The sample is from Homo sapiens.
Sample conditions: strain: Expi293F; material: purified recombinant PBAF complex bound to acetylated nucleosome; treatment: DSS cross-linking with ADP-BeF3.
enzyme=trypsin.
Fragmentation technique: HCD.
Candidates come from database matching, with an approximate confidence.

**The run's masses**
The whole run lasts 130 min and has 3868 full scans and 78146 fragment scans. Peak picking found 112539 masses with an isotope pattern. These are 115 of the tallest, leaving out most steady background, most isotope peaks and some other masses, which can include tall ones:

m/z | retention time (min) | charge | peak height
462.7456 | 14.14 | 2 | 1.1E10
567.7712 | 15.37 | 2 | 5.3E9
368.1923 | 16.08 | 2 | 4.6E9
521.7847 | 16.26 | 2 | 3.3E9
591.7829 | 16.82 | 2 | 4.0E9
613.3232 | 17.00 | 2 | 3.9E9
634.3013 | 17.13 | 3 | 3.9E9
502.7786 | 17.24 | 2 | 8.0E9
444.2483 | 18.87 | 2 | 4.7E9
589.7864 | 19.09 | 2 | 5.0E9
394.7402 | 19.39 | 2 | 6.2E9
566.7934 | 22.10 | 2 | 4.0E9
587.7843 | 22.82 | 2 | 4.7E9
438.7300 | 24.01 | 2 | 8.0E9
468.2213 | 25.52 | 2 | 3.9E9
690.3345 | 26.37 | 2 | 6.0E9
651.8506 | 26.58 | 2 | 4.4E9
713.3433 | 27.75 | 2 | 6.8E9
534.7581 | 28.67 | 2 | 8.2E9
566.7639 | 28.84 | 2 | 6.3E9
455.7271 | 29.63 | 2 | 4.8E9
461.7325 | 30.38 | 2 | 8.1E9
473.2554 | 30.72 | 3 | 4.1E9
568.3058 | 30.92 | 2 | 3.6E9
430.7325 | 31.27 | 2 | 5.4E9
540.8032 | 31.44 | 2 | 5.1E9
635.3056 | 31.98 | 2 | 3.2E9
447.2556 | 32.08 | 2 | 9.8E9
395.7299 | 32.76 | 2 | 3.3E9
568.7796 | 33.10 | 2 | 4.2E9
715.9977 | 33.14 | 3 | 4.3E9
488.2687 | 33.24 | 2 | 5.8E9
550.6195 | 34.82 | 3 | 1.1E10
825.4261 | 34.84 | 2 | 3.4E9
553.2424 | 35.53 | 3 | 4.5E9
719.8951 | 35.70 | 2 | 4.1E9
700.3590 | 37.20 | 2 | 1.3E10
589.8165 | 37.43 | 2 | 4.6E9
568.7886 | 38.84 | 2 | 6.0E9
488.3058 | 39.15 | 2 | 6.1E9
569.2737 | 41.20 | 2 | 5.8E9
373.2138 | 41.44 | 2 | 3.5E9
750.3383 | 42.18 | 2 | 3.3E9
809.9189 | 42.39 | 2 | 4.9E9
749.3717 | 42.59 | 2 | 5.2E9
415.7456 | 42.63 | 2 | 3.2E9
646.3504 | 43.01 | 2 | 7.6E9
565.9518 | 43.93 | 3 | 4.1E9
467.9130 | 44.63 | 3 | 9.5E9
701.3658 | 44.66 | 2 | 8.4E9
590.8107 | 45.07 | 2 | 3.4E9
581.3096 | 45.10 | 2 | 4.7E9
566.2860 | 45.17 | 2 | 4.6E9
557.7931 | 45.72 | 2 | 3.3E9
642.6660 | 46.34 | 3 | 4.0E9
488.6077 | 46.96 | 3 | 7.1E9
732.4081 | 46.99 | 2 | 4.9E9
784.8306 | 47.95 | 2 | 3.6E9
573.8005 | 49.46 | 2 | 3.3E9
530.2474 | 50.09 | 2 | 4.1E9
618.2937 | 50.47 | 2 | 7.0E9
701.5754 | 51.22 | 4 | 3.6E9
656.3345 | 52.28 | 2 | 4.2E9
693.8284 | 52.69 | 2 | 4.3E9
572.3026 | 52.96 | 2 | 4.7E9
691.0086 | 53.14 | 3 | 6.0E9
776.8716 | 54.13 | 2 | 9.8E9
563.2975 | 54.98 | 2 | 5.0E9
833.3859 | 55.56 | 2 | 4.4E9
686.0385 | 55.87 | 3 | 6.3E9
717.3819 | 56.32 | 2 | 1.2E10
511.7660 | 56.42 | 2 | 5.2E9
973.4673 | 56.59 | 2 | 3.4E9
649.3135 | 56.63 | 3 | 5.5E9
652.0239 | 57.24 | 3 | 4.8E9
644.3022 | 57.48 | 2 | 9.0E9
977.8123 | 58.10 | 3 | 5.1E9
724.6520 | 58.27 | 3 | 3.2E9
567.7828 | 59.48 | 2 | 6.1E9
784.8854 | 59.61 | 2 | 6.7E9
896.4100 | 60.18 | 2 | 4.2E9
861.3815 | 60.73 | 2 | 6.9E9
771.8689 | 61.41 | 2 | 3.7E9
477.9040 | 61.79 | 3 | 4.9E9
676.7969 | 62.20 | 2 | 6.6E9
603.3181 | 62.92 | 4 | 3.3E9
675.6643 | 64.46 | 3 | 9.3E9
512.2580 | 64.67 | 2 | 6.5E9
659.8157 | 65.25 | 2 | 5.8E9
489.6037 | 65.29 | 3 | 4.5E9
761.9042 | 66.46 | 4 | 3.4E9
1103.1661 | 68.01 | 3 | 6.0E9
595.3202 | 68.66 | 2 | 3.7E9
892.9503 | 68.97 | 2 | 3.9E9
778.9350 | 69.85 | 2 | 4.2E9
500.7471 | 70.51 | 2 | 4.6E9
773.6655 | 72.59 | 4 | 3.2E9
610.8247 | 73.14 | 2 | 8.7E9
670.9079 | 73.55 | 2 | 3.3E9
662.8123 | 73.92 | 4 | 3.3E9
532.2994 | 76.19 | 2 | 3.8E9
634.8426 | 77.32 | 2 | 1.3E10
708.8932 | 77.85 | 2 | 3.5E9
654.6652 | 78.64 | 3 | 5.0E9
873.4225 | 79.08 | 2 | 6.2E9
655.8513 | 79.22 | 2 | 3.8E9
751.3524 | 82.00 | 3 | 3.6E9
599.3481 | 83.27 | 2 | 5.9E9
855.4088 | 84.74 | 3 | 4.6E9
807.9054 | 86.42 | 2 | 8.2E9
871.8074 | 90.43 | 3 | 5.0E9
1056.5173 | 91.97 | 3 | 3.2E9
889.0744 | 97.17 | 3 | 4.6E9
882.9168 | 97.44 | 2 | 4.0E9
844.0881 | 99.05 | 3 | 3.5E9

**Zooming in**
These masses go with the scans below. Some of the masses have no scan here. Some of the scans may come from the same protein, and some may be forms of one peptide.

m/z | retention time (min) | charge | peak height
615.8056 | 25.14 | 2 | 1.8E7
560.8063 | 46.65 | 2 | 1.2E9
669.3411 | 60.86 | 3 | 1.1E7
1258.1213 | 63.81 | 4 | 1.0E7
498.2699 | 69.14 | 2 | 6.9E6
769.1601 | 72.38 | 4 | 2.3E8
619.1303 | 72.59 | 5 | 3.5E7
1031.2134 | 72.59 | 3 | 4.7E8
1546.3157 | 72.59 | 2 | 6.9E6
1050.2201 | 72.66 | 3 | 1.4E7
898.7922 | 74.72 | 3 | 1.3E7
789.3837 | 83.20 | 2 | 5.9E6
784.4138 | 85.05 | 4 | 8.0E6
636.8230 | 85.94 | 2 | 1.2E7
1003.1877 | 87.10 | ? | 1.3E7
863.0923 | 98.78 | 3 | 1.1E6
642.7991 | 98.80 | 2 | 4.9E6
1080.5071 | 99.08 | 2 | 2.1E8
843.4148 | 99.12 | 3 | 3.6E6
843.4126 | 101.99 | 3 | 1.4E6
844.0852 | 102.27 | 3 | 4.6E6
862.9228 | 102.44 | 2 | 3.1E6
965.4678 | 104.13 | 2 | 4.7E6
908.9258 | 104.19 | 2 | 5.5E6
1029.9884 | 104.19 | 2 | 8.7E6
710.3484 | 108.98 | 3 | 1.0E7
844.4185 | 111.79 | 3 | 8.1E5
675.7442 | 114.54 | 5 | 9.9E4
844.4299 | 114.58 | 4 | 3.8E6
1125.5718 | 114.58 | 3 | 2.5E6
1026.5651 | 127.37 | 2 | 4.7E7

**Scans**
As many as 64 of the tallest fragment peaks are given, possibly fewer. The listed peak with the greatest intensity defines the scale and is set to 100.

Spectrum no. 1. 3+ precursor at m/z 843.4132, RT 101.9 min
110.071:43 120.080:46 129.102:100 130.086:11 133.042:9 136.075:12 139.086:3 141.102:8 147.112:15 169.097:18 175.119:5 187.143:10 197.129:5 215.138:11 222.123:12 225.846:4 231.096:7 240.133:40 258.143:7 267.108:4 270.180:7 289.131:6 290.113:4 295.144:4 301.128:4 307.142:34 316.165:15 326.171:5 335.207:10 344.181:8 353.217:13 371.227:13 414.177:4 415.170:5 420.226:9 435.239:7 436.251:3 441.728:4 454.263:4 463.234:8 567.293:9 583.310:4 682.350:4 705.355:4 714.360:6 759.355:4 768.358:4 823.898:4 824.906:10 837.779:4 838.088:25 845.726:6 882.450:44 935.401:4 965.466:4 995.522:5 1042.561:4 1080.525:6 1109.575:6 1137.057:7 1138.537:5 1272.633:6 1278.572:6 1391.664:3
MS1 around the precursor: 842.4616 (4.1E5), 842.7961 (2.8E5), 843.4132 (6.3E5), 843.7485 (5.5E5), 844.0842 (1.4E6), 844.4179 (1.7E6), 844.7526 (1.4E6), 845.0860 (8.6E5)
Suggested sequence: no peptide assigned

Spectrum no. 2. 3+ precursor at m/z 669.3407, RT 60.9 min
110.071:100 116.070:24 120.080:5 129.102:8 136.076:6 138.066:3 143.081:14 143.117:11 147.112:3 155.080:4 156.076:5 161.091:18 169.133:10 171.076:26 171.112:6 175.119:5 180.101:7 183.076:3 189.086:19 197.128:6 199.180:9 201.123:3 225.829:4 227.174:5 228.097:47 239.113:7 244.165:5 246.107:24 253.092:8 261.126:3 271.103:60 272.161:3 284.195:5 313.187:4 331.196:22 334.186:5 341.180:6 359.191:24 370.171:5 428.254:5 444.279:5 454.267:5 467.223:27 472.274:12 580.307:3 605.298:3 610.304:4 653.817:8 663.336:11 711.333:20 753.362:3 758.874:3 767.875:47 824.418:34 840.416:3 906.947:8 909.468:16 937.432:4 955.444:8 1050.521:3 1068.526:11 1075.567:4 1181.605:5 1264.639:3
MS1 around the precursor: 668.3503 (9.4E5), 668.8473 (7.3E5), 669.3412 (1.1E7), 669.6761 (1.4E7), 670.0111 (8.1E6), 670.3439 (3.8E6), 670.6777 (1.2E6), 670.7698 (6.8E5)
Suggested sequence: STGLILDSGATHTTAIPVHD - 99%
Protein: Actin-like protein 6A (ACTL6A, O96019)
Ion assignments: y2 at 271.10; y3 at 370.17; y4 at 467.22; y5 at 580.31; y12++ at 610.30; y13++ at 653.82; y14++ at 711.33; y15++ at 767.88; y16++ at 824.42; y18++ at 909.47; b2 at 189.09; b3 at 246.11; b4 at 359.19; b5 at 472.27; y2-H2O at 253.09; y15-H2O++ at 758.87; b2-H2O at 171.08; b3-H2O at 228.10; b4-H2O at 341.18; b5-H2O at 454.27; a2 at 161.09; a4 at 331.20; a5 at 444.28; precursor-H2O+++ at 663.34; internal GL-CO at 143.12; internal PV-CO at 169.13; internal GL at 171.11; internal PV at 197.13; internal LI-CO at 199.18; internal LI at 227.17; internal TH at 239.11; internal TGL at 272.16; internal GLI at 284.20; internal PVH at 334.19; immonium H at 110.07

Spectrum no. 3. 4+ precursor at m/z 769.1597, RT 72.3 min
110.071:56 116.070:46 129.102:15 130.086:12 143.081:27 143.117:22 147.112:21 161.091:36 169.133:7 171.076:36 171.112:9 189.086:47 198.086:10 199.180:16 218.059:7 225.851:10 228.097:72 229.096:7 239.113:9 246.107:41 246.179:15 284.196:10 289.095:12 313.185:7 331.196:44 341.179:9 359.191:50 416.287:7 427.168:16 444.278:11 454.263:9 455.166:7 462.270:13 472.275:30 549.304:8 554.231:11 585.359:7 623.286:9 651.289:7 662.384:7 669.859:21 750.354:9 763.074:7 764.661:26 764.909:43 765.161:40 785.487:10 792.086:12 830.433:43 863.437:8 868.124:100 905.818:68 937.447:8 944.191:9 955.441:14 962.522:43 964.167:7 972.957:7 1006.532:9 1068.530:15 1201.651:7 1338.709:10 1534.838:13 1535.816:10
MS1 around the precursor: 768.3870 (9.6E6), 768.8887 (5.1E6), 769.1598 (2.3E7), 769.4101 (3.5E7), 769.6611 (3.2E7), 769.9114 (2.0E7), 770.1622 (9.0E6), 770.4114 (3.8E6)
Suggested sequence: STGLILDSGATHTTAIPVHD(-h2o)GYVLQQGIVK - 35%; alternatively other - 65%
Protein: Actin-like protein 6A (ACTL6A, O96019), if the peptide is right
Ion assignments: y1 at 147.11; y2 at 246.18; y4 at 416.29; y7 at 785.49; y11 at 1201.65; y12 at 1338.71; y12++ at 669.86; y14 at 1534.84; y22+++ at 763.07; y23+++ at 792.09; y24+++ at 830.43; y25+++ at 868.12; y26+++ at 905.82; y28+++ at 962.52; b2 at 189.09; b3 at 246.11; b4 at 359.19; b5 at 472.28; b6 at 585.36; y1-H2O at 129.10; y1-NH3 at 130.09; b2-H2O at 171.08; b3-H2O at 228.10; b4-H2O at 341.18; b5-H2O at 454.26; a2 at 161.09; a4 at 331.20; a5 at 444.28; precursor-H2O++++ at 764.66; precursor-NH3++++ at 764.91; internal GL-CO at 143.12; internal GL at 171.11; internal TH at 239.11; internal GLI at 284.20; internal HD(-h2o)GY at 455.17; internal PVHD(-h2o)GY at 651.29; immonium H at 110.07; precursor-NH3++++ iso1 at 765.16

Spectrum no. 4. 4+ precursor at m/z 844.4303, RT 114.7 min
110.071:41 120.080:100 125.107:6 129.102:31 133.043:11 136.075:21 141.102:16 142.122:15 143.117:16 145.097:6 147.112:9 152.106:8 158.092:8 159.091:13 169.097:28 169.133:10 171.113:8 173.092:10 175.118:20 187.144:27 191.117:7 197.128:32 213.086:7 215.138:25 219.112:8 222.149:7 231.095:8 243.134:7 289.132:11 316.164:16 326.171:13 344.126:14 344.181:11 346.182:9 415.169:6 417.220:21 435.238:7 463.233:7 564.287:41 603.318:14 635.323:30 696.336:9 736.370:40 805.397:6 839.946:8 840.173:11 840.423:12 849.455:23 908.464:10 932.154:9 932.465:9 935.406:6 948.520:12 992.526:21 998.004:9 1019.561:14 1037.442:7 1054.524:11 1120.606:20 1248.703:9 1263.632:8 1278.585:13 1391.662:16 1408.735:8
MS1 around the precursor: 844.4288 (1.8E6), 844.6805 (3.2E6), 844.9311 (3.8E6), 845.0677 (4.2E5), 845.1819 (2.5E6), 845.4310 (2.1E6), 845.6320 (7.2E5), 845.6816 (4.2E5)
Suggested sequence: LTELMFEHYNIPAFFLC(cam)KTAVLTAFANGR - 99%
Protein: Actin-like protein 6A (ACTL6A, O96019)
Ion assignments: y1 at 175.12; y3 at 346.18; y4 at 417.22; y5 at 564.29; y6 at 635.32; y7 at 736.37; y8 at 849.46; y9 at 948.52; y10 at 1019.56; y11 at 1120.61; y12 at 1248.70; y13 at 1408.74; y18++ at 992.53; b2 at 215.14; b3 at 344.18; b10 at 1278.59; b11 at 1391.66; b11++ at 696.34; b21++ at 1263.63; y1-NH3 at 158.09; b2-H2O at 197.13; b3-H2O at 326.17; a2 at 187.14; precursor-NH3++++ at 840.17; internal PA-CO at 141.10; internal AV-CO at 143.12; internal TA-CO at 145.10; internal PA at 169.10; internal AV at 171.11; internal TA at 173.09; internal AF-CO at 191.12; internal TE-H2O at 213.09; internal AF at 219.11; internal TE at 231.10; internal EL at 243.13; internal C(cam)K at 289.13; internal PAF at 316.16; internal HYN at 415.17; internal PAFF at 463.23; immonium H at 110.07; immonium F at 120.08; immonium C(cam) at 133.04; immonium Y at 136.08; precursor-NH3++++ iso1 at 840.42

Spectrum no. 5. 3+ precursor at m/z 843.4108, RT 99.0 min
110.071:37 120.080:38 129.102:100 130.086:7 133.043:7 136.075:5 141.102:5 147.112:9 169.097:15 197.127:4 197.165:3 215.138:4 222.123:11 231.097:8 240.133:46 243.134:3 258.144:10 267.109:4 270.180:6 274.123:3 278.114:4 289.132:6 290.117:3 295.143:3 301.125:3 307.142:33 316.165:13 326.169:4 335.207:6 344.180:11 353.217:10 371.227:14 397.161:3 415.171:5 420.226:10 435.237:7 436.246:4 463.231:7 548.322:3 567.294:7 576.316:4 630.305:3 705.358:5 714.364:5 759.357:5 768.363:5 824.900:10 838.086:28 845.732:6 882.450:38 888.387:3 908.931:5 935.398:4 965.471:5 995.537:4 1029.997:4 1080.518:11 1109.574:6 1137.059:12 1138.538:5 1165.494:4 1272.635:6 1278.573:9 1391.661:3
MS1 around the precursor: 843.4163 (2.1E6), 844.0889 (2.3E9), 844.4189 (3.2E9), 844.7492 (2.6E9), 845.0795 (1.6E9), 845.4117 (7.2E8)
Suggested sequence: unknown

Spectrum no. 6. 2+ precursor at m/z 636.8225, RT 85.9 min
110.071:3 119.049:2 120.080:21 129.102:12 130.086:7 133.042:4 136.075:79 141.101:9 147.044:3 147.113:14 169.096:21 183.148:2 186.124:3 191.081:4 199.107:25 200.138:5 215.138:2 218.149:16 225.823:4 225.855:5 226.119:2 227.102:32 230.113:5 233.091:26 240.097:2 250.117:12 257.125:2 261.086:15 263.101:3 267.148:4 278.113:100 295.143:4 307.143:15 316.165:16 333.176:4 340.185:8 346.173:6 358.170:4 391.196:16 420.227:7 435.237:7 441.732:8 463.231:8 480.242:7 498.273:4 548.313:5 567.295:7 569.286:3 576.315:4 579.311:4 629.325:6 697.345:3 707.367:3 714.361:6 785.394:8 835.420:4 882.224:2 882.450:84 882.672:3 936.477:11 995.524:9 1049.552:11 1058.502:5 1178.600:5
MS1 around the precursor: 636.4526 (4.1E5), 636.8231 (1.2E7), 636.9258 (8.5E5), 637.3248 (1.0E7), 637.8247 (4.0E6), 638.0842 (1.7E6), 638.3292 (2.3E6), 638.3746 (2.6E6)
Suggested sequence: YNIPAFFLC(cam)K - 99%
Protein: Actin-like protein 6A (ACTL6A, O96019) (or a close relative)
Ion assignments: y1 at 147.11; y2 at 307.14; y3 at 420.23; y4 at 567.30; y5 at 714.36; y6 at 785.39; y7 at 882.45; y7++ at 441.73; y8 at 995.52; y8++ at 498.27; b2 at 278.11; b3 at 391.20; y1-H2O at 129.10; y1-NH3 at 130.09; b2-NH3 at 261.09; b7-H2O at 835.42; a2 at 250.12; internal PA-CO at 141.10; internal PA at 169.10; internal FF-CO at 267.15; internal FF at 295.14; internal PAF at 316.17; internal PAFF at 463.23; internal PAFFL at 576.32; immonium F at 120.08; immonium C(cam) at 133.04; immonium Y at 136.08

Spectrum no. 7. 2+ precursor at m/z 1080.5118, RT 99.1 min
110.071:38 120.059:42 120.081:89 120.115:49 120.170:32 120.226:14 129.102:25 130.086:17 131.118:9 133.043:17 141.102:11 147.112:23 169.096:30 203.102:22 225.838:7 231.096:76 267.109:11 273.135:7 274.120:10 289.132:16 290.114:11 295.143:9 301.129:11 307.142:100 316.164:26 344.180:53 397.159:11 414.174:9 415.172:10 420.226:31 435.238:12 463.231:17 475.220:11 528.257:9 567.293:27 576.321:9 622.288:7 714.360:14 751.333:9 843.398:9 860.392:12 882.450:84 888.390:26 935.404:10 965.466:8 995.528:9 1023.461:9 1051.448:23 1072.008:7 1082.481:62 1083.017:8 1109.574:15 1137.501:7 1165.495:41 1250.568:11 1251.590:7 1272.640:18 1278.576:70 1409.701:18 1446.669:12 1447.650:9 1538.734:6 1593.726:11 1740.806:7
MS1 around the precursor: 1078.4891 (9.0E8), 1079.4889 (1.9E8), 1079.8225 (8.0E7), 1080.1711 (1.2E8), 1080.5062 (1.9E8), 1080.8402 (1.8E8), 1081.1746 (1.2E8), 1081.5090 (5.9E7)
Relative to scan 6, this peptide measures about 887.38 Da heavier. Recurring here: scan 6's y1, y2, y3, y4, y5, y7 and y8. Shifted by that mass: that scan's b2 to 1165.50 (b9 here), b3 to 1278.58 (b10 here).
Suggested sequence: TELMFEHYNIPAFFLC(cam)K - 99%
Protein: Actin-like protein 6A (ACTL6A, O96019)
Ion assignments: y1 at 147.11; y2 at 307.14; y3 at 420.23; y4 at 567.29; y5 at 714.36; y7 at 882.45; y8 at 995.53; y9 at 1109.57; y10 at 1272.64; y11 at 1409.70; y12 at 1538.73; y13++ at 843.40; y15++ at 965.47; b2 at 231.10; b3 at 344.18; b4 at 475.22; b5 at 622.29; b6 at 751.33; b7 at 888.39; b8 at 1051.45; b9 at 1165.50; b10 at 1278.58; b12 at 1446.67; b13 at 1593.73; b14 at 1740.81; y1-H2O at 129.10; y1-NH3 at 130.09; y2-H2O at 289.13; y2-NH3 at 290.11; a2 at 203.10; a7 at 860.39; a8 at 1023.46; a9 at 1137.50; precursor-NH3++ at 1072.01; internal PA-CO at 141.10; internal PA at 169.10; internal EH at 267.11; internal HY-CO at 273.14; internal LC(cam) at 274.12; internal FF at 295.14; internal HY at 301.13; internal PAF at 316.16; internal FEH at 414.17; internal HYN at 415.17; internal PAFF at 463.23; internal HYNI at 528.26; immonium H at 110.07; immonium F at 120.08; immonium C(cam) at 133.04

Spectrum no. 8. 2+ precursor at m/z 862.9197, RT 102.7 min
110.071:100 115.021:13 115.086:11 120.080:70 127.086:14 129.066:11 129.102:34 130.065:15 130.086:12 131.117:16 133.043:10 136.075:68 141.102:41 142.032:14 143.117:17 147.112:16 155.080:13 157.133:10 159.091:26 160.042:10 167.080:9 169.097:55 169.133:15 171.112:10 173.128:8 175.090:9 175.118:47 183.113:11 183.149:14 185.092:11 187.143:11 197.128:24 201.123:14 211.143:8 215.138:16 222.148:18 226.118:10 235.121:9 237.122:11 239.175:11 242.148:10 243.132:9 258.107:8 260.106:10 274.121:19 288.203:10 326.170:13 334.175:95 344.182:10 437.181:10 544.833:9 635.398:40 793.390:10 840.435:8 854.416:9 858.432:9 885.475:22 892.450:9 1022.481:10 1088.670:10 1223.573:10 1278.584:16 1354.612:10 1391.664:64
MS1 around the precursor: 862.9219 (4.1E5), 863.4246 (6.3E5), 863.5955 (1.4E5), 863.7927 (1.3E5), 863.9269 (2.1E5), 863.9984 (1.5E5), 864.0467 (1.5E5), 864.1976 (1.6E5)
Against scan 4, this peptide measures about 1649.87 Da lighter. Shared peaks include that scan's b2, b3, b10 and b11.
Suggested sequence: LTELMFEHYNIPAF - 55%; alternatively other - 45%
Protein: Actin-like protein 6A (ACTL6A, O96019), if the peptide is right
Ion assignments: y2 at 237.12; y3 at 334.18; b2 at 215.14; b3 at 344.18; b10 at 1278.58; b11 at 1391.66; b2-H2O at 197.13; b3-H2O at 326.17; a2 at 187.14; precursor-NH3++ at 854.42; immonium H at 110.07; immonium F at 120.08; immonium Y at 136.08

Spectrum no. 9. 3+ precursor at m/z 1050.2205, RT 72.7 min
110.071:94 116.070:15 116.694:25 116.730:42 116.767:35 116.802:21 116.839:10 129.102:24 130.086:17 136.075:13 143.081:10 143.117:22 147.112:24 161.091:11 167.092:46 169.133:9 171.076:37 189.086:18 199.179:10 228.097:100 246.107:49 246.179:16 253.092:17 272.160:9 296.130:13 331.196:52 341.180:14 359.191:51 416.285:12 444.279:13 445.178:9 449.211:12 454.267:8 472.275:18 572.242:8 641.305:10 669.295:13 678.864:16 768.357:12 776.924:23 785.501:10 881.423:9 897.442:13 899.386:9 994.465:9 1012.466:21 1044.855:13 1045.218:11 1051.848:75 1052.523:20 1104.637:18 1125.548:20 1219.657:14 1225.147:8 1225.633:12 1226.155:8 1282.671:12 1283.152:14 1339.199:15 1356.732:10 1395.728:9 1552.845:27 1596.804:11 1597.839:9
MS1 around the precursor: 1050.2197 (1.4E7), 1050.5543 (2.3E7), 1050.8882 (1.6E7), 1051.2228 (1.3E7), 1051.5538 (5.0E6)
Relative to scan 2, this peptide measures about 1142.64 Da heavier. Recurring here: that scan's b2, b3, b4 and b5. Shifted by that mass, divided by the ion's charge: that scan's y13++ to 1225.15 (y23++ here), y15++ to 1339.20 (y25++ here).
Suggested sequence: STGLILDSGATH(cam)TTAIPVHDGYVLQQGIVK - 60%; alternatively other - 40%
Protein: Actin-like protein 6A (ACTL6A, O96019), if the peptide is right
Ion assignments: y1 at 147.11; y2 at 246.18; y4 at 416.29; y10 at 1104.64; y11 at 1219.66; y12 at 1356.73; y12++ at 678.86; y14 at 1552.85; y14++ at 776.92; y23++ at 1225.15; y25++ at 1339.20; b2 at 189.09; b3 at 246.11; b4 at 359.19; b5 at 472.28; b16 at 1596.80; y1-H2O at 129.10; y1-NH3 at 130.09; b2-H2O at 171.08; b3-H2O at 228.10; b4-H2O at 341.18; b5-H2O at 454.27; a2 at 161.09; a4 at 331.20; a5 at 444.28; internal HD at 253.09; internal TGL at 272.16; internal PVHD at 449.21; internal PVHDGY at 669.30; immonium H at 110.07; immonium Y at 136.08

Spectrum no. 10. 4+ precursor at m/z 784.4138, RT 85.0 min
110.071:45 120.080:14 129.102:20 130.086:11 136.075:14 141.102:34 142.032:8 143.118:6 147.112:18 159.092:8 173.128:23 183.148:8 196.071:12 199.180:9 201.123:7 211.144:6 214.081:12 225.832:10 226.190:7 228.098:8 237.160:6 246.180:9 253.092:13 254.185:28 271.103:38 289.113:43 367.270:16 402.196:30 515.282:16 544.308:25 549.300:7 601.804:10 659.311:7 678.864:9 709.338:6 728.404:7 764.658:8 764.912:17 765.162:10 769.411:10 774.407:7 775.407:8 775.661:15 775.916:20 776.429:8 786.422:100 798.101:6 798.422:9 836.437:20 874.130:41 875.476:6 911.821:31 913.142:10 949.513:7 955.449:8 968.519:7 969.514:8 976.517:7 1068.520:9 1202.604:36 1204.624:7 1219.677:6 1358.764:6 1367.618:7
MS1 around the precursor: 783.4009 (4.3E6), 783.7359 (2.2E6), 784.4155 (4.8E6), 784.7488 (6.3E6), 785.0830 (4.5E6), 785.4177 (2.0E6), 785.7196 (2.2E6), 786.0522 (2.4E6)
Suggested sequence: (carb)-STGLILDSGATHTTAIPVHDGYVLQQGIVK - 40%; alternatively other - 60%
Protein: Actin-like protein 6A (ACTL6A, O96019), if the peptide is right
Ion assignments: y1 at 147.11; y2 at 246.18; y11 at 1219.68; y12++ at 678.86; y13++ at 728.40; y23+++ at 798.10; y24+++ at 836.44; y25+++ at 874.13; y26+++ at 911.82; y27+++ at 949.51; y28+++ at 968.52; b3 at 289.11; b4 at 402.20; b5 at 515.28; y1-H2O at 129.10; y1-NH3 at 130.09; y10-NH3++ at 544.31; b2-H2O at 214.08; b3-H2O at 271.10; internal IP-CO at 183.15; internal IP at 211.14; internal HD at 253.09; immonium H at 110.07; immonium Y at 136.08

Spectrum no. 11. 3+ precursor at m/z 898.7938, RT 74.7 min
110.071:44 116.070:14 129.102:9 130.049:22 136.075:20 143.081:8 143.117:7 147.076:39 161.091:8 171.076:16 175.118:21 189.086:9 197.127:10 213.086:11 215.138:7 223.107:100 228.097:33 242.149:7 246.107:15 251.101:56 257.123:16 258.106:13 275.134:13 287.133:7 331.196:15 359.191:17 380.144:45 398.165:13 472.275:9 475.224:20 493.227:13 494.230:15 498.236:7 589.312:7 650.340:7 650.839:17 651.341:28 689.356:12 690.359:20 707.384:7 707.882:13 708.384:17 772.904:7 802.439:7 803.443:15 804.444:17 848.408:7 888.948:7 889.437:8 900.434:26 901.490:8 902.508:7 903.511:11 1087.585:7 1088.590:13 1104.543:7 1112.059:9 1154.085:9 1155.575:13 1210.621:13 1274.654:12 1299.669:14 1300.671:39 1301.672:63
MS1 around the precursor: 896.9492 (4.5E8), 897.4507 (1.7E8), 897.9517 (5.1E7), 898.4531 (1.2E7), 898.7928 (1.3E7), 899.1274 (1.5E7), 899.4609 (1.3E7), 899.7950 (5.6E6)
Against scan 2, the neutral mass is about 688.36 Da heavier. The peaks in common include scan 2's b2, b3, b4 and b5. Moved by the same mass, divided by the ion's charge: scan 2's y4 to 1155.58 (y10 here), y15++ to 1112.06 (y21++ here).
Suggested sequence: STGLILDSGATHTTAIPVHDGYVLQQ - 90%
Protein: Actin-like protein 6A (ACTL6A, O96019)
Ion assignments: y1 at 147.08; y2 at 275.13; y10 at 1155.58; y21++ at 1112.06; b2 at 189.09; b3 at 246.11; b4 at 359.19; b5 at 472.28; b22++ at 1104.54; b23++ at 1154.09; b24++ at 1210.62; b25++ at 1274.65; y1-NH3 at 130.05; y2-H2O at 257.12; y2-NH3 at 258.11; b2-H2O at 171.08; b3-H2O at 228.10; a2 at 161.09; a4 at 331.20; immonium H at 110.07; immonium Y at 136.08

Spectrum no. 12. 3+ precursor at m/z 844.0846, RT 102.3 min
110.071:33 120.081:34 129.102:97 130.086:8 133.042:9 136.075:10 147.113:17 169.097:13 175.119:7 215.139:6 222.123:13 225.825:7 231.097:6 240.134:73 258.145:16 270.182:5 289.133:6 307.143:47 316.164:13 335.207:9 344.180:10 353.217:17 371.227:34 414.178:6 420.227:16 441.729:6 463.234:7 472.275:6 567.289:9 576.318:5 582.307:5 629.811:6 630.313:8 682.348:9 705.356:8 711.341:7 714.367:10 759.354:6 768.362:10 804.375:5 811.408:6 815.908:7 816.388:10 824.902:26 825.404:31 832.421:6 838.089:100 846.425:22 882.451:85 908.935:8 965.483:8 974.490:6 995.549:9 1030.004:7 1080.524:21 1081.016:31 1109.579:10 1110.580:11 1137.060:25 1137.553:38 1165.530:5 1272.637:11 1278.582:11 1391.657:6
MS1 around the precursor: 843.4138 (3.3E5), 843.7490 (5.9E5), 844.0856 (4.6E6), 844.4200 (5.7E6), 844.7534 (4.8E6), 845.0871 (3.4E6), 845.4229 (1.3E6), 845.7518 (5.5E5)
Against scan 7, the neutral mass is about 370.22 Da heavier. Recurring here: that scan's y3, y4, y5, y7, y8, y9, y10 and y15++.
Suggested sequence: EKLTELMFEHYNIPAFFLC(cam)K - 99%
Protein: Actin-like protein 6A (ACTL6A, O96019)
Ion assignments: y1 at 147.11; y2 at 307.14; y3 at 420.23; y4 at 567.29; y5 at 714.37; y7 at 882.45; y7++ at 441.73; y8 at 995.55; y9 at 1109.58; y10 at 1272.64; y11++ at 705.36; y15++ at 965.48; y16++ at 1030.00; y17++ at 1080.52; y18++ at 1137.06; b2 at 258.15; b3 at 371.23; b4 at 472.28; b10++ at 629.81; b11++ at 711.34; b12++ at 768.36; b13++ at 824.90; b15++ at 908.94; y1-H2O at 129.10; y1-NH3 at 130.09; y2-H2O at 289.13; b2-H2O at 240.13; b3-H2O at 353.22; b8-H2O at 974.49; b12-H2O++ at 759.35; b13-H2O++ at 815.91; b13-NH3++ at 816.39; precursor-H2O+++ at 838.09; internal PA at 169.10; internal LT at 215.14; internal TE at 231.10; internal PAF at 316.16; internal LTE at 344.18; internal FEH at 414.18; internal PAFF at 463.23; internal PAFFL at 576.32; immonium H at 110.07; immonium F at 120.08; immonium C(cam) at 133.04; immonium Y at 136.08; b10++ iso1 at 630.31; b13++ iso1 at 825.40; y17++ iso1 at 1081.02; y9 iso1 at 1110.58; y18++ iso1 at 1137.55

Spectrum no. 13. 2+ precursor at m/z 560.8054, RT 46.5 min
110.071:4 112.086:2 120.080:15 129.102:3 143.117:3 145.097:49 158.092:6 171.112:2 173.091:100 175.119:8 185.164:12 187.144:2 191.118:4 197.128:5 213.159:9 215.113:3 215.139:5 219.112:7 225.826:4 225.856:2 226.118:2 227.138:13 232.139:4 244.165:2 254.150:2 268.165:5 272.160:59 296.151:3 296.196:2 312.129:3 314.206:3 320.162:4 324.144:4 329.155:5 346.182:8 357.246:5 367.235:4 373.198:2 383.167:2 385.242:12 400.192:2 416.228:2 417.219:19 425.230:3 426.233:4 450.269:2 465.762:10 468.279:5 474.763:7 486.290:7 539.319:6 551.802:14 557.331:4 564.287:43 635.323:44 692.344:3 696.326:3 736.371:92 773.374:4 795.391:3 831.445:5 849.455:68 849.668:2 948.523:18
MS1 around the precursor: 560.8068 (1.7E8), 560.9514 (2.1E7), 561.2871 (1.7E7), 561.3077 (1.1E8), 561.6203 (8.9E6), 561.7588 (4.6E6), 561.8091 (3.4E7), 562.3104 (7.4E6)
Relative to scan 4, this peptide measures about 2254.10 Da lighter. Shared peaks include scan 4's y1, y3, y4, y5, y6, y7, y8 and y9.
Suggested sequence: TAVLTAFANGR - 99%
Protein: Actin-like protein 6A (ACTL6A, O96019) (or a close relative)
Ion assignments: y1 at 175.12; y2 at 232.14; y3 at 346.18; y4 at 417.22; y5 at 564.29; y6 at 635.32; y7 at 736.37; y8 at 849.46; y8++ at 425.23; y9 at 948.52; y9++ at 474.76; b2 at 173.09; b3 at 272.16; b4 at 385.24; b5 at 486.29; b6 at 557.33; y1-NH3 at 158.09; y2-NH3 at 215.11; y3-NH3 at 329.16; y4-NH3 at 400.19; y8-H2O at 831.45; y8-H2O++ at 416.23; y9-H2O++ at 465.76; b3-H2O at 254.15; b4-H2O at 367.24; b5-H2O at 468.28; b6-H2O at 539.32; a2 at 145.10; a3 at 244.17; a4 at 357.25; precursor-H2O++ at 551.80; internal AV-CO at 143.12; internal AV at 171.11; internal VL-CO at 185.16; internal LT-CO at 187.14; internal AF-CO at 191.12; internal LT-H2O at 197.13; internal VL at 213.16; internal LT at 215.14; internal AF at 219.11; internal VLT-H2O at 296.20; internal VLT at 314.21; internal TAF at 320.16; immonium R-NH3 at 112.09; immonium F at 120.08

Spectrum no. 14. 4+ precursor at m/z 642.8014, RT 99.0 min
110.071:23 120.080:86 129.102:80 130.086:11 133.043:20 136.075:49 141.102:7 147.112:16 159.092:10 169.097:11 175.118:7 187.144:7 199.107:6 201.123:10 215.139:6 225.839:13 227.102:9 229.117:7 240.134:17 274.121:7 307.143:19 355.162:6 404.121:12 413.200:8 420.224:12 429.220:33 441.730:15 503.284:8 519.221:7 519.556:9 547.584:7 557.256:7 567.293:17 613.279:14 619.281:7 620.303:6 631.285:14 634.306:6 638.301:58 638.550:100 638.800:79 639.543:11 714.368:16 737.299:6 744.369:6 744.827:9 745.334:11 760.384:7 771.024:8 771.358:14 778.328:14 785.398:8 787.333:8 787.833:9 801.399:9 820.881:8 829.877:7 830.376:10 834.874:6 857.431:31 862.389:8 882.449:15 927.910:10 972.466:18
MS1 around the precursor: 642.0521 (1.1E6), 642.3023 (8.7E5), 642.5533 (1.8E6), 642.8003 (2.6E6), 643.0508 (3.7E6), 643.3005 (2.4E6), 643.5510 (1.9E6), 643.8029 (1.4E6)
Relative to scan 12, the neutral mass is about 37.94 Da heavier. The peaks in common include that scan's y1, y2, y3, y4, y5, y7 and y7++. Shifted by that mass, divided by the ion's charge: that scan's b12++ to 787.33, b15++ to 927.91.
Suggested sequence: EKLTELMFEHYNIPAFFLC(cam)K + a calcium ion in place of two protons (+37.947 Da) (site open) - 90%
Protein: Actin-like protein 6A (ACTL6A, O96019)
Ion assignments: y1 at 147.11; y2 at 307.14; y3 at 420.22; y4 at 567.29; y5 at 714.37; y6 at 785.40; y7 at 882.45; y7++ at 441.73; y13++ at 862.39; y18+++ at 771.02; b12++ at 787.33; b15++ at 927.91; y1-H2O at 129.10; y1-NH3 at 130.09; b2-H2O at 240.13; b12-H2O++ at 778.33; b13-H2O++ at 834.87; precursor-H2O++++ at 638.30; precursor-NH3++++ at 638.55; internal PA-CO at 141.10; internal PA at 169.10; internal LT-CO at 187.14; internal LT at 215.14; internal LC(cam) at 274.12; immonium H at 110.07; immonium F at 120.08; immonium C(cam) at 133.04; immonium Y at 136.08; precursor-NH3++++ iso1 at 638.80; y18+++ iso1 at 771.36; b12++ iso1 at 787.83

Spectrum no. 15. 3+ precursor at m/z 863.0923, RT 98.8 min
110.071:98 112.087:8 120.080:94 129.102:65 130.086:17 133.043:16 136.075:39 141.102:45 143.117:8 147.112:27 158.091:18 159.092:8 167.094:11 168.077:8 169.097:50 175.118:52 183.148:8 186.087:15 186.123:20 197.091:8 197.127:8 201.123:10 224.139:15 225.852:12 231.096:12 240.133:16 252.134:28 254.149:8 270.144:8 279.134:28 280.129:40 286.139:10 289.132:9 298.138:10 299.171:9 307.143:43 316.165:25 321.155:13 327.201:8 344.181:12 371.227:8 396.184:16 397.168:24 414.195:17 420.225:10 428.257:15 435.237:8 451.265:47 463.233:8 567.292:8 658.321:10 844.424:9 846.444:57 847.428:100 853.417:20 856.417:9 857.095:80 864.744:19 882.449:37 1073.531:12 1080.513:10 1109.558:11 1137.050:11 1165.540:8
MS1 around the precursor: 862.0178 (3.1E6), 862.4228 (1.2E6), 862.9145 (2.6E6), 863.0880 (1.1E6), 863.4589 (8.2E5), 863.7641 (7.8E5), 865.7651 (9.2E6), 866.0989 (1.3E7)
Suggested sequence: EKLTELM(cam)FEHYNIPAFFLC(cam)K - 10%; alternatively EK(cam)LTELMFEHYNIPAFFLC(cam)K - 5%; alternatively EKLTELMFEH(cam)YNIPAFFLC(cam)K - 5%; alternatively other - 80%
Same sequence; the site is what is uncertain.
Protein: Actin-like protein 6A (ACTL6A, O96019), if the peptide is right
Ion assignments, assuming the first: y1 at 147.11; y2 at 307.14; y3 at 420.23; y4 at 567.29; y7 at 882.45; b3 at 371.23; b10++ at 658.32; b13++ at 853.42; y1-H2O at 129.10; y1-NH3 at 130.09; y2-H2O at 289.13; b2-H2O at 240.13; precursor-H2O+++ at 857.10; internal PAF at 316.17; internal LTE at 344.18; internal PAFF at 463.23; immonium H at 110.07; immonium F at 120.08; immonium C(cam) at 133.04; immonium Y at 136.08

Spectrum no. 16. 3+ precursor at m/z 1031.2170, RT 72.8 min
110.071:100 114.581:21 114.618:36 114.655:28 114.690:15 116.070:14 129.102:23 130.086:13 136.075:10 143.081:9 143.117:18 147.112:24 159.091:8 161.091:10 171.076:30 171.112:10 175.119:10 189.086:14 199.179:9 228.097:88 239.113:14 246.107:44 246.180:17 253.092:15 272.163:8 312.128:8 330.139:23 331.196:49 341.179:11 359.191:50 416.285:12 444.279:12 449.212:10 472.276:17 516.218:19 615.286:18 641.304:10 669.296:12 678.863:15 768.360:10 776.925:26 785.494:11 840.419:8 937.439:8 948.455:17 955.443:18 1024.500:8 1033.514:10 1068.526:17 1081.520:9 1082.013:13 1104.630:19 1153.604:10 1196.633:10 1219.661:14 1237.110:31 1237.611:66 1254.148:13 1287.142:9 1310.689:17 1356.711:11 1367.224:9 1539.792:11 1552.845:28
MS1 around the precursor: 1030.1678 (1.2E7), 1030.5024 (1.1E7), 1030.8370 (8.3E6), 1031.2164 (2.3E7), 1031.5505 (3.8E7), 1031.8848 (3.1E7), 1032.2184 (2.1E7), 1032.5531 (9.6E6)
Relative to scan 11, this peptide measures about 397.27 Da heavier. Shared peaks include scan 11's b2, b3, b4 and b5. Shifted by that mass, divided by the ion's charge: scan 11's y10 to 1552.85 (y14 here), y21++ to 1310.69 (y25++ here).
Suggested sequence: STGLILDSGATHTTAIPVHDGYVLQQGIVK - 99%
Protein: Actin-like protein 6A (ACTL6A, O96019)
Ion assignments: y1 at 147.11; y2 at 246.18; y4 at 416.29; y7 at 785.49; y10 at 1104.63; y11 at 1219.66; y12 at 1356.71; y12++ at 678.86; y14 at 1552.85; y14++ at 776.93; y23++ at 1196.63; y24++ at 1254.15; y25++ at 1310.69; y26++ at 1367.22; b2 at 189.09; b3 at 246.11; b4 at 359.19; b5 at 472.28; b16 at 1539.79; y1-H2O at 129.10; y1-NH3 at 130.09; b2-H2O at 171.08; b3-H2O at 228.10; b4-H2O at 341.18; a2 at 161.09; a4 at 331.20; a5 at 444.28; internal GL-CO at 143.12; internal GL at 171.11; internal TH at 239.11; internal HD at 253.09; internal PVHD at 449.21; internal PVHDGY at 669.30; immonium H at 110.07; immonium Y at 136.08

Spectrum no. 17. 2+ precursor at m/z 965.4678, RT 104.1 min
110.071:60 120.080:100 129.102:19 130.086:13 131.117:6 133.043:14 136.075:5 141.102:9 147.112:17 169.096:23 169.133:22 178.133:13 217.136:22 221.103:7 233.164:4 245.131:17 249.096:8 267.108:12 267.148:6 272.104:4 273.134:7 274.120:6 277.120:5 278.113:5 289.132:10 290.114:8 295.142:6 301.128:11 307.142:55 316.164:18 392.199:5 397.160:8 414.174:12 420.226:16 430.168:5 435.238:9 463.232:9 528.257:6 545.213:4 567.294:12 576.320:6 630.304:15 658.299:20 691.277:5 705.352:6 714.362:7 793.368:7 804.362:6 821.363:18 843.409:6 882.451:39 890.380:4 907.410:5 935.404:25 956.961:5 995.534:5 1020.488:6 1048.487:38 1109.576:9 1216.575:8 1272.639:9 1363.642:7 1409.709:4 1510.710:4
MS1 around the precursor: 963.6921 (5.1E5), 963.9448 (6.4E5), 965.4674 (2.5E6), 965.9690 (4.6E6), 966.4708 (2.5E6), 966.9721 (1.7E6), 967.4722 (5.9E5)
Against scan 7, this peptide measures about 230.09 Da lighter. The peaks in common include that scan's y4, y5, y7, y8, y9, y10, y11 and y13++. Moved by the same mass: scan 7's b4 to 245.13 (b2 here), b5 to 392.20 (b3 here), b7 to 658.30 (b5 here), b8 to 821.36 (b6 here), b9 to 935.40 (b7 here).
Suggested sequence: LMFEHYNIPAFFLC(cam)K - 99%
Protein: Actin-like protein 6A (ACTL6A, O96019)
Ion assignments: y1 at 147.11; y2 at 307.14; y3 at 420.23; y4 at 567.29; y5 at 714.36; y7 at 882.45; y8 at 995.53; y9 at 1109.58; y10 at 1272.64; y11 at 1409.71; y11++ at 705.35; y13++ at 843.41; b2 at 245.13; b3 at 392.20; b5 at 658.30; b6 at 821.36; b7 at 935.40; b8 at 1048.49; b10 at 1216.58; b11 at 1363.64; b12 at 1510.71; y1-H2O at 129.10; y1-NH3 at 130.09; y2-H2O at 289.13; y2-NH3 at 290.11; a2 at 217.14; a5 at 630.30; a6 at 793.37; a7 at 907.41; a8 at 1020.49; precursor-NH3++ at 956.96; internal PA-CO at 141.10; internal PA at 169.10; internal EH-H2O at 249.10; internal EH at 267.11; internal FF-CO at 267.15; internal HY-CO at 273.13; internal LC(cam) at 274.12; internal FE at 277.12; internal YN at 278.11; internal FF at 295.14; internal HY at 301.13; internal PAF at 316.16; internal FEH at 414.17; internal EHY at 430.17; internal PAFF at 463.23; internal HYNI at 528.26; internal MFEH at 545.21; immonium H at 110.07; immonium F at 120.08; immonium C(cam) at 133.04; immonium Y at 136.08

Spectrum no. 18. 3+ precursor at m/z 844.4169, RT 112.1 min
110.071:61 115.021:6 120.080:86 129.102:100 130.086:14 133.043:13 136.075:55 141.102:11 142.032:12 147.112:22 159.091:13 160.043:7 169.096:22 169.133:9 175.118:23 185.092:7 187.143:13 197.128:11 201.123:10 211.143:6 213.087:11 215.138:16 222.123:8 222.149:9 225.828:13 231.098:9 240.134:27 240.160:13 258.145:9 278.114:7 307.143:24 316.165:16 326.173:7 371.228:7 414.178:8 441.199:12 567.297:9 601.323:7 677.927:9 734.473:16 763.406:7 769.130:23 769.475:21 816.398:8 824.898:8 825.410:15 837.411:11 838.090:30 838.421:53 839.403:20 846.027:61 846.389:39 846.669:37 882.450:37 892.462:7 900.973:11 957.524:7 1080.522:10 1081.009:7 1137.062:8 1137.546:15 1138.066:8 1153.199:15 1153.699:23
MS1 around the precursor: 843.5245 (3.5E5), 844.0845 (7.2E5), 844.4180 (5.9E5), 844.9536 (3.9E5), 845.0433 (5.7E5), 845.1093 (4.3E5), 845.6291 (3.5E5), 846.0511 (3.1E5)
Suggested sequence: EKLTELMFEHYNIPAFFLC(cam)K as its M+1 isotope - 60%; alternatively EKLTELMFEHYN(deam)IPAFFLC(cam)K - 5%; alternatively other - 35%
Either deamidation, or the instrument picked a heavier isotope.
Protein: Actin-like protein 6A (ACTL6A, O96019), if the peptide is right
Ion assignments, assuming the first: y1 at 147.11; y2 at 307.14; y4 at 567.30; y7 at 882.45; y17++ at 1080.52; y18++ at 1137.06; b2 at 258.15; b3 at 371.23; b5 at 601.32; b13++ at 824.90; y1-H2O at 129.10; y1-NH3 at 130.09; b2-H2O at 240.13; b13-NH3++ at 816.40; precursor-H2O+++ at 838.09; precursor-NH3+++ at 838.42; internal PAF at 316.17; internal FEH at 414.18; immonium H at 110.07; immonium F at 120.08; immonium C(cam) at 133.04; immonium Y at 136.08

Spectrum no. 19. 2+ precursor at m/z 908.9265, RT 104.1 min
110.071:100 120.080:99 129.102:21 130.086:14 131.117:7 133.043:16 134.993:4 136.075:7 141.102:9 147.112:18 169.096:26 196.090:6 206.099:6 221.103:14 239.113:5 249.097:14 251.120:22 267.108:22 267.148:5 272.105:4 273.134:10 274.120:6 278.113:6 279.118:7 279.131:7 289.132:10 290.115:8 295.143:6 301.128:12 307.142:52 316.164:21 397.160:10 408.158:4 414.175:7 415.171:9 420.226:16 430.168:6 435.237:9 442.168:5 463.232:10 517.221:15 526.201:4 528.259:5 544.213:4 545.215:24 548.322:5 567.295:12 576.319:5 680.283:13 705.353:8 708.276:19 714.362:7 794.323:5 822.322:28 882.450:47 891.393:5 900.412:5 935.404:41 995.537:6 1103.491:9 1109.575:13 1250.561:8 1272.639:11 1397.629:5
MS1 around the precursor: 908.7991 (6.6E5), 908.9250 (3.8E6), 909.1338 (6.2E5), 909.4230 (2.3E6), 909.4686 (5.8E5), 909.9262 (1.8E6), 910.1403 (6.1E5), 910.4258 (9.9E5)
Relative to scan 17, this peptide measures about 113.08 Da lighter. Shared peaks include scan 17's y3, y4, y5, y7, y8, y9, y10 and y11++. Shifted by that mass: that scan's b3 to 279.12 (b2 here), b5 to 545.22 (b4 here), b6 to 708.28 (b5 here), b7 to 822.32 (b6 here), b8 to 935.40 (b7 here).
Suggested sequence: MFEHYNIPAFFLC(cam)K - 99%
Protein: Actin-like protein 6A (ACTL6A, O96019)
Ion assignments: y1 at 147.11; y2 at 307.14; y3 at 420.23; y4 at 567.30; y5 at 714.36; y7 at 882.45; y8 at 995.54; y9 at 1109.58; y10 at 1272.64; y11++ at 705.35; b2 at 279.12; b3 at 408.16; b4 at 545.22; b5 at 708.28; b6 at 822.32; b7 at 935.40; b9 at 1103.49; b10 at 1250.56; b11 at 1397.63; y1-H2O at 129.10; y1-NH3 at 130.09; y2-H2O at 289.13; y2-NH3 at 290.12; a2 at 251.12; a4 at 517.22; a5 at 680.28; a6 at 794.32; precursor-NH3++ at 900.41; internal PA-CO at 141.10; internal PA at 169.10; internal EH-CO at 239.11; internal EH-H2O at 249.10; internal EH at 267.11; internal FF-CO at 267.15; internal HY-CO at 273.13; internal LC(cam) at 274.12; internal YN at 278.11; internal FF at 295.14; internal HY at 301.13; internal PAF at 316.16; internal FEH at 414.18; internal HYN at 415.17; internal EHY at 430.17; internal PAFF at 463.23; internal HYNI at 528.26; internal EHYN at 544.21; internal PAFFL at 576.32; immonium H at 110.07; immonium F at 120.08; immonium C(cam) at 133.04; immonium Y at 136.08

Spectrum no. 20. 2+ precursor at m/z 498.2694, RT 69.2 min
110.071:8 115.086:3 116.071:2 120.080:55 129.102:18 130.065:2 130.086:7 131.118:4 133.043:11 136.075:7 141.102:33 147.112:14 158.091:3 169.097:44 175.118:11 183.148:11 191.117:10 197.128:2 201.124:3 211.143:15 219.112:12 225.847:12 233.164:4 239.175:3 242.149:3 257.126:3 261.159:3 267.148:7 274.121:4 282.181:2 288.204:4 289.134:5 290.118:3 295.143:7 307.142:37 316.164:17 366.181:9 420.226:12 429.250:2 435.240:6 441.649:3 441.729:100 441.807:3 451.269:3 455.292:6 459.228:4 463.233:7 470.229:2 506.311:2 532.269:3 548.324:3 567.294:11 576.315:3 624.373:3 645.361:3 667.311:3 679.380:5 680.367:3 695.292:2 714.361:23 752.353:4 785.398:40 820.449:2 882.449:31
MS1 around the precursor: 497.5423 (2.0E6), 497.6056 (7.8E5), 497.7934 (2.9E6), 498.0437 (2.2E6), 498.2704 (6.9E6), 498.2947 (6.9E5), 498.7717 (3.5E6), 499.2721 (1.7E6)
Relative to scan 6, the neutral mass is about 277.11 Da lighter. The peaks in common include that scan's y1, y2, y3, y4, y5, y6, y7 and y7++.
Suggested sequence: IPAFFLC(cam)K - 99%
Protein: Actin-like protein 6A (ACTL6A, O96019) (or a close relative)
Ion assignments: y1 at 147.11; y2 at 307.14; y3 at 420.23; y4 at 567.29; y5 at 714.36; y6 at 785.40; y7 at 882.45; y7++ at 441.73; b2 at 211.14; b3 at 282.18; b4 at 429.25; b5 at 576.32; y1-H2O at 129.10; y1-NH3 at 130.09; y2-H2O at 289.13; y2-NH3 at 290.12; a2 at 183.15; a5 at 548.32; internal PA-CO at 141.10; internal PA at 169.10; internal AF-CO at 191.12; internal AF at 219.11; internal FL-CO at 233.16; internal FL at 261.16; internal FF-CO at 267.15; internal LC(cam) at 274.12; internal FF at 295.14; internal PAF at 316.16; internal AFF at 366.18; internal PAFF at 463.23; immonium F at 120.08; immonium C(cam) at 133.04

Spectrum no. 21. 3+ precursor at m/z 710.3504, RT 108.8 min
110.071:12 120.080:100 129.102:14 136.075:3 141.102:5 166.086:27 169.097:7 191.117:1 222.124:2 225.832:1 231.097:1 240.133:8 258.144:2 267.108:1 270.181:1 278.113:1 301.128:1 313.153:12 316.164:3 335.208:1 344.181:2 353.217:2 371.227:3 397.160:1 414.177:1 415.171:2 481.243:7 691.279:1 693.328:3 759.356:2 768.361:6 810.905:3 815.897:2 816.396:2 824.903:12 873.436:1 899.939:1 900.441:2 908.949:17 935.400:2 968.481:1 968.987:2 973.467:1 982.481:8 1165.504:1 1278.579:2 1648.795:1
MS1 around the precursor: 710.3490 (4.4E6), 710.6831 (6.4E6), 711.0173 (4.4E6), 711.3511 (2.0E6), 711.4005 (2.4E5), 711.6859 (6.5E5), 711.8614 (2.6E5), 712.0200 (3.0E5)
Against scan 12, the neutral mass is about 401.20 Da lighter. The peaks in common include scan 12's b2, b3, b12++, b13++ and b15++. Shifted by that mass: scan 12's y4 to 166.09 (y1 here), y7 to 481.24 (y4 here).
Suggested sequence: EKLTELMFEHYNIPAFF - 90%
Protein: Actin-like protein 6A (ACTL6A, O96019)
Ion assignments: y1 at 166.09; y2 at 313.15; y4 at 481.24; b2 at 258.14; b3 at 371.23; b12++ at 768.36; b13 at 1648.80; b13++ at 824.90; b14++ at 873.44; b15++ at 908.95; b16++ at 982.48; b2-H2O at 240.13; b3-H2O at 353.22; b12-H2O++ at 759.36; b13-H2O++ at 815.90; b13-NH3++ at 816.40; b15-H2O++ at 899.94; b15-NH3++ at 900.44; b16-H2O++ at 973.47; internal PA-CO at 141.10; internal PA at 169.10; internal TE at 231.10; internal EH at 267.11; internal YN at 278.11; internal HY at 301.13; internal PAF at 316.16; internal LTE at 344.18; internal FEH at 414.18; internal HYN at 415.17; immonium H at 110.07; immonium F at 120.08; immonium Y at 136.08

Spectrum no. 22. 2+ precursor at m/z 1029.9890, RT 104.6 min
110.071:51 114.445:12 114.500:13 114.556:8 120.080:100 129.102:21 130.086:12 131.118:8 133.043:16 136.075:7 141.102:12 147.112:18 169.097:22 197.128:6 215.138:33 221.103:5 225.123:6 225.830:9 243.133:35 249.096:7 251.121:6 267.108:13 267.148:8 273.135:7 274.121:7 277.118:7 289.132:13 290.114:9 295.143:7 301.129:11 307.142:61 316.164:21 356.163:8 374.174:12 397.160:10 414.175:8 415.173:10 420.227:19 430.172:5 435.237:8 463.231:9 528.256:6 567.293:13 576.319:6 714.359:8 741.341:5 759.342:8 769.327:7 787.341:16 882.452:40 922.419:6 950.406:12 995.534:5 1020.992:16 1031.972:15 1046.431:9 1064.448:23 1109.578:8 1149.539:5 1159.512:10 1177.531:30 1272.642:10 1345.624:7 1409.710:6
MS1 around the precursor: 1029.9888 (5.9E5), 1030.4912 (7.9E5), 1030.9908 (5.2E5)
Relative to scan 7, the neutral mass is about 101.05 Da lighter. The peaks in common include scan 7's y3, y4, y5, y7, y8, y9, y10 and y11. Shifted by that mass: that scan's b3 to 243.13 (b2 here), b4 to 374.17 (b3 here), b7 to 787.34 (b6 here), b8 to 950.41 (b7 here), b9 to 1064.45 (b8 here).
Suggested sequence: ELMFEHYNIPAFFLC(cam)K - 99%
Protein: Actin-like protein 6A (ACTL6A, O96019)
Ion assignments: y1 at 147.11; y2 at 307.14; y3 at 420.23; y4 at 567.29; y5 at 714.36; y7 at 882.45; y8 at 995.53; y9 at 1109.58; y10 at 1272.64; y11 at 1409.71; b2 at 243.13; b3 at 374.17; b6 at 787.34; b7 at 950.41; b8 at 1064.45; b9 at 1177.53; b11 at 1345.62; y1-H2O at 129.10; y1-NH3 at 130.09; y2-H2O at 289.13; y2-NH3 at 290.11; b2-H2O at 225.12; b3-H2O at 356.16; b6-H2O at 769.33; b8-H2O at 1046.43; b9-H2O at 1159.51; a2 at 215.14; a9 at 1149.54; precursor-H2O++ at 1020.99; internal PA-CO at 141.10; internal PA at 169.10; internal EH-H2O at 249.10; internal EH at 267.11; internal FF-CO at 267.15; internal HY-CO at 273.14; internal LC(cam) at 274.12; internal FE at 277.12; internal FF at 295.14; internal HY at 301.13; internal PAF at 316.16; internal FEH at 414.18; internal HYN at 415.17; internal EHY at 430.17; internal PAFF at 463.23; internal HYNI at 528.26; internal PAFFL at 576.32; immonium H at 110.07; immonium F at 120.08; immonium C(cam) at 133.04; immonium Y at 136.08

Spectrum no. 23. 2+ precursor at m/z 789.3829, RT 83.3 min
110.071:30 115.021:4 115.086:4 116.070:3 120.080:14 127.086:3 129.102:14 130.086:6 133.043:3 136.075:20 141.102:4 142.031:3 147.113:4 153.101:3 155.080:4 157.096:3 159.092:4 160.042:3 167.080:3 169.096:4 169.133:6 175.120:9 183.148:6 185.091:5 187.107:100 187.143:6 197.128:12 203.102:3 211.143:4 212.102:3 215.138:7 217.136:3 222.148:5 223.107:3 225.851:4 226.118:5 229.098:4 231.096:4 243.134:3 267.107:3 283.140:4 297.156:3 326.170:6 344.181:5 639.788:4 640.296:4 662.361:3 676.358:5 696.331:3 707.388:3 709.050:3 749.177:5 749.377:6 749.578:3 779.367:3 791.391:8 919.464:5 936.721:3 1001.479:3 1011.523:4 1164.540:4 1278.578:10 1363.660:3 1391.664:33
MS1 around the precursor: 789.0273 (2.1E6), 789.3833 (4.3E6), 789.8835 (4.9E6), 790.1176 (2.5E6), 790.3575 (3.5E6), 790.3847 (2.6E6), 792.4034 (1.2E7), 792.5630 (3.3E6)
Relative to scan 4, this peptide measures about 1796.94 Da lighter. Shared peaks include scan 4's b2, b3, b10, b11 and b11++.
Suggested sequence: LTELMFEHYNIPA - 99%
Protein: Actin-like protein 6A (ACTL6A, O96019)
Ion assignments: y2 at 187.11; b2 at 215.14; b3 at 344.18; b8 at 1001.48; b9 at 1164.54; b10 at 1278.58; b10++ at 639.79; b11 at 1391.66; b11++ at 696.33; y2-H2O at 169.10; b2-H2O at 197.13; b3-H2O at 326.17; a2 at 187.14; a11 at 1363.66; internal IP-CO at 183.15; internal TE-CO at 203.10; internal IP at 211.14; internal TE at 231.10; internal EL at 243.13; internal EH at 267.11; immonium H at 110.07; immonium F at 120.08; immonium Y at 136.08; b10++ iso1 at 640.30

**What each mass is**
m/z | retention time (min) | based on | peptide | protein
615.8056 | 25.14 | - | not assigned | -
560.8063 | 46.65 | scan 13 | TAVLTAFANGR | ACTL6A (or a close relative)
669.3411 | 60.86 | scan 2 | STGLILDSGATHTTAIPVHD | ACTL6A
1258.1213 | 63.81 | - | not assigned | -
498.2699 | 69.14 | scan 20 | IPAFFLC(cam)K | ACTL6A (or a close relative)
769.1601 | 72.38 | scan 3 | STGLILDSGATHTTAIPVHD(-h2o)GYVLQQGIVK (only a guess) | ACTL6A, if the peptide is right
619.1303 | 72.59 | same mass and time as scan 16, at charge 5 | STGLILDSGATHTTAIPVHDGYVLQQGIVK | ACTL6A
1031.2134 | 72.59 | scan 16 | STGLILDSGATHTTAIPVHDGYVLQQGIVK | ACTL6A
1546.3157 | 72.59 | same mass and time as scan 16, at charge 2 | STGLILDSGATHTTAIPVHDGYVLQQGIVK | ACTL6A
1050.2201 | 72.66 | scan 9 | STGLILDSGATH(cam)TTAIPVHDGYVLQQGIVK (uncertain) | ACTL6A, if the peptide is right
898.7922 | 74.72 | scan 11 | STGLILDSGATHTTAIPVHDGYVLQQ | ACTL6A
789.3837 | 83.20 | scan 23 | LTELMFEHYNIPA | ACTL6A
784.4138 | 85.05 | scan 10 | (carb)-STGLILDSGATHTTAIPVHDGYVLQQGIVK (only a guess) | ACTL6A, if the peptide is right
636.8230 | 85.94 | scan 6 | YNIPAFFLC(cam)K | ACTL6A (or a close relative)
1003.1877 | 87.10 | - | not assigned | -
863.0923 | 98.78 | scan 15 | EKLTELM(cam)FEHYNIPAFFLC(cam)K (only a guess) | ACTL6A, if the peptide is right
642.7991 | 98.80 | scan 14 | EKLTELMFEHYNIPAFFLC(cam)K and a calcium ion in place of two protons (+37.947 Da), position not fixed by the fragments | ACTL6A
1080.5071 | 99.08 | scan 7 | TELMFEHYNIPAFFLC(cam)K | ACTL6A
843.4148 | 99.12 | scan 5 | not assigned | -
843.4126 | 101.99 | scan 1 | not assigned | -
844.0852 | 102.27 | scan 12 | EKLTELMFEHYNIPAFFLC(cam)K | ACTL6A
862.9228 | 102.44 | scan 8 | LTELMFEHYNIPAF (uncertain) | ACTL6A, if the peptide is right
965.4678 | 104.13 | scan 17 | LMFEHYNIPAFFLC(cam)K | ACTL6A
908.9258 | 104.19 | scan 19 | MFEHYNIPAFFLC(cam)K | ACTL6A
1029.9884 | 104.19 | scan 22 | ELMFEHYNIPAFFLC(cam)K | ACTL6A
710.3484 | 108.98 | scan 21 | EKLTELMFEHYNIPAFF | ACTL6A
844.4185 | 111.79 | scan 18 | EKLTELMFEHYNIPAFFLC(cam)K as its M+1 isotope (uncertain) | ACTL6A, if the peptide is right
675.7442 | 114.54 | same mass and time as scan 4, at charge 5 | LTELMFEHYNIPAFFLC(cam)KTAVLTAFANGR | ACTL6A
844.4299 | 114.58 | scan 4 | LTELMFEHYNIPAFFLC(cam)KTAVLTAFANGR | ACTL6A
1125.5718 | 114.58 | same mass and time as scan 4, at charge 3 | LTELMFEHYNIPAFFLC(cam)KTAVLTAFANGR | ACTL6A
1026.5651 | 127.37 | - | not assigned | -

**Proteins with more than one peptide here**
- Scans 2, 4, 6, 7, 11, 12, 13, 14, 16, 17, 19, 20, 21, 22 and 23: 14 peptides of Actin-like protein 6A (ACTL6A, O96019). These scans cover residues 134-194 of its 429 residues. 3 of the peptides could also come from a close relative. Scans 3, 8, 9, 10, 15 and 18 may belong here too.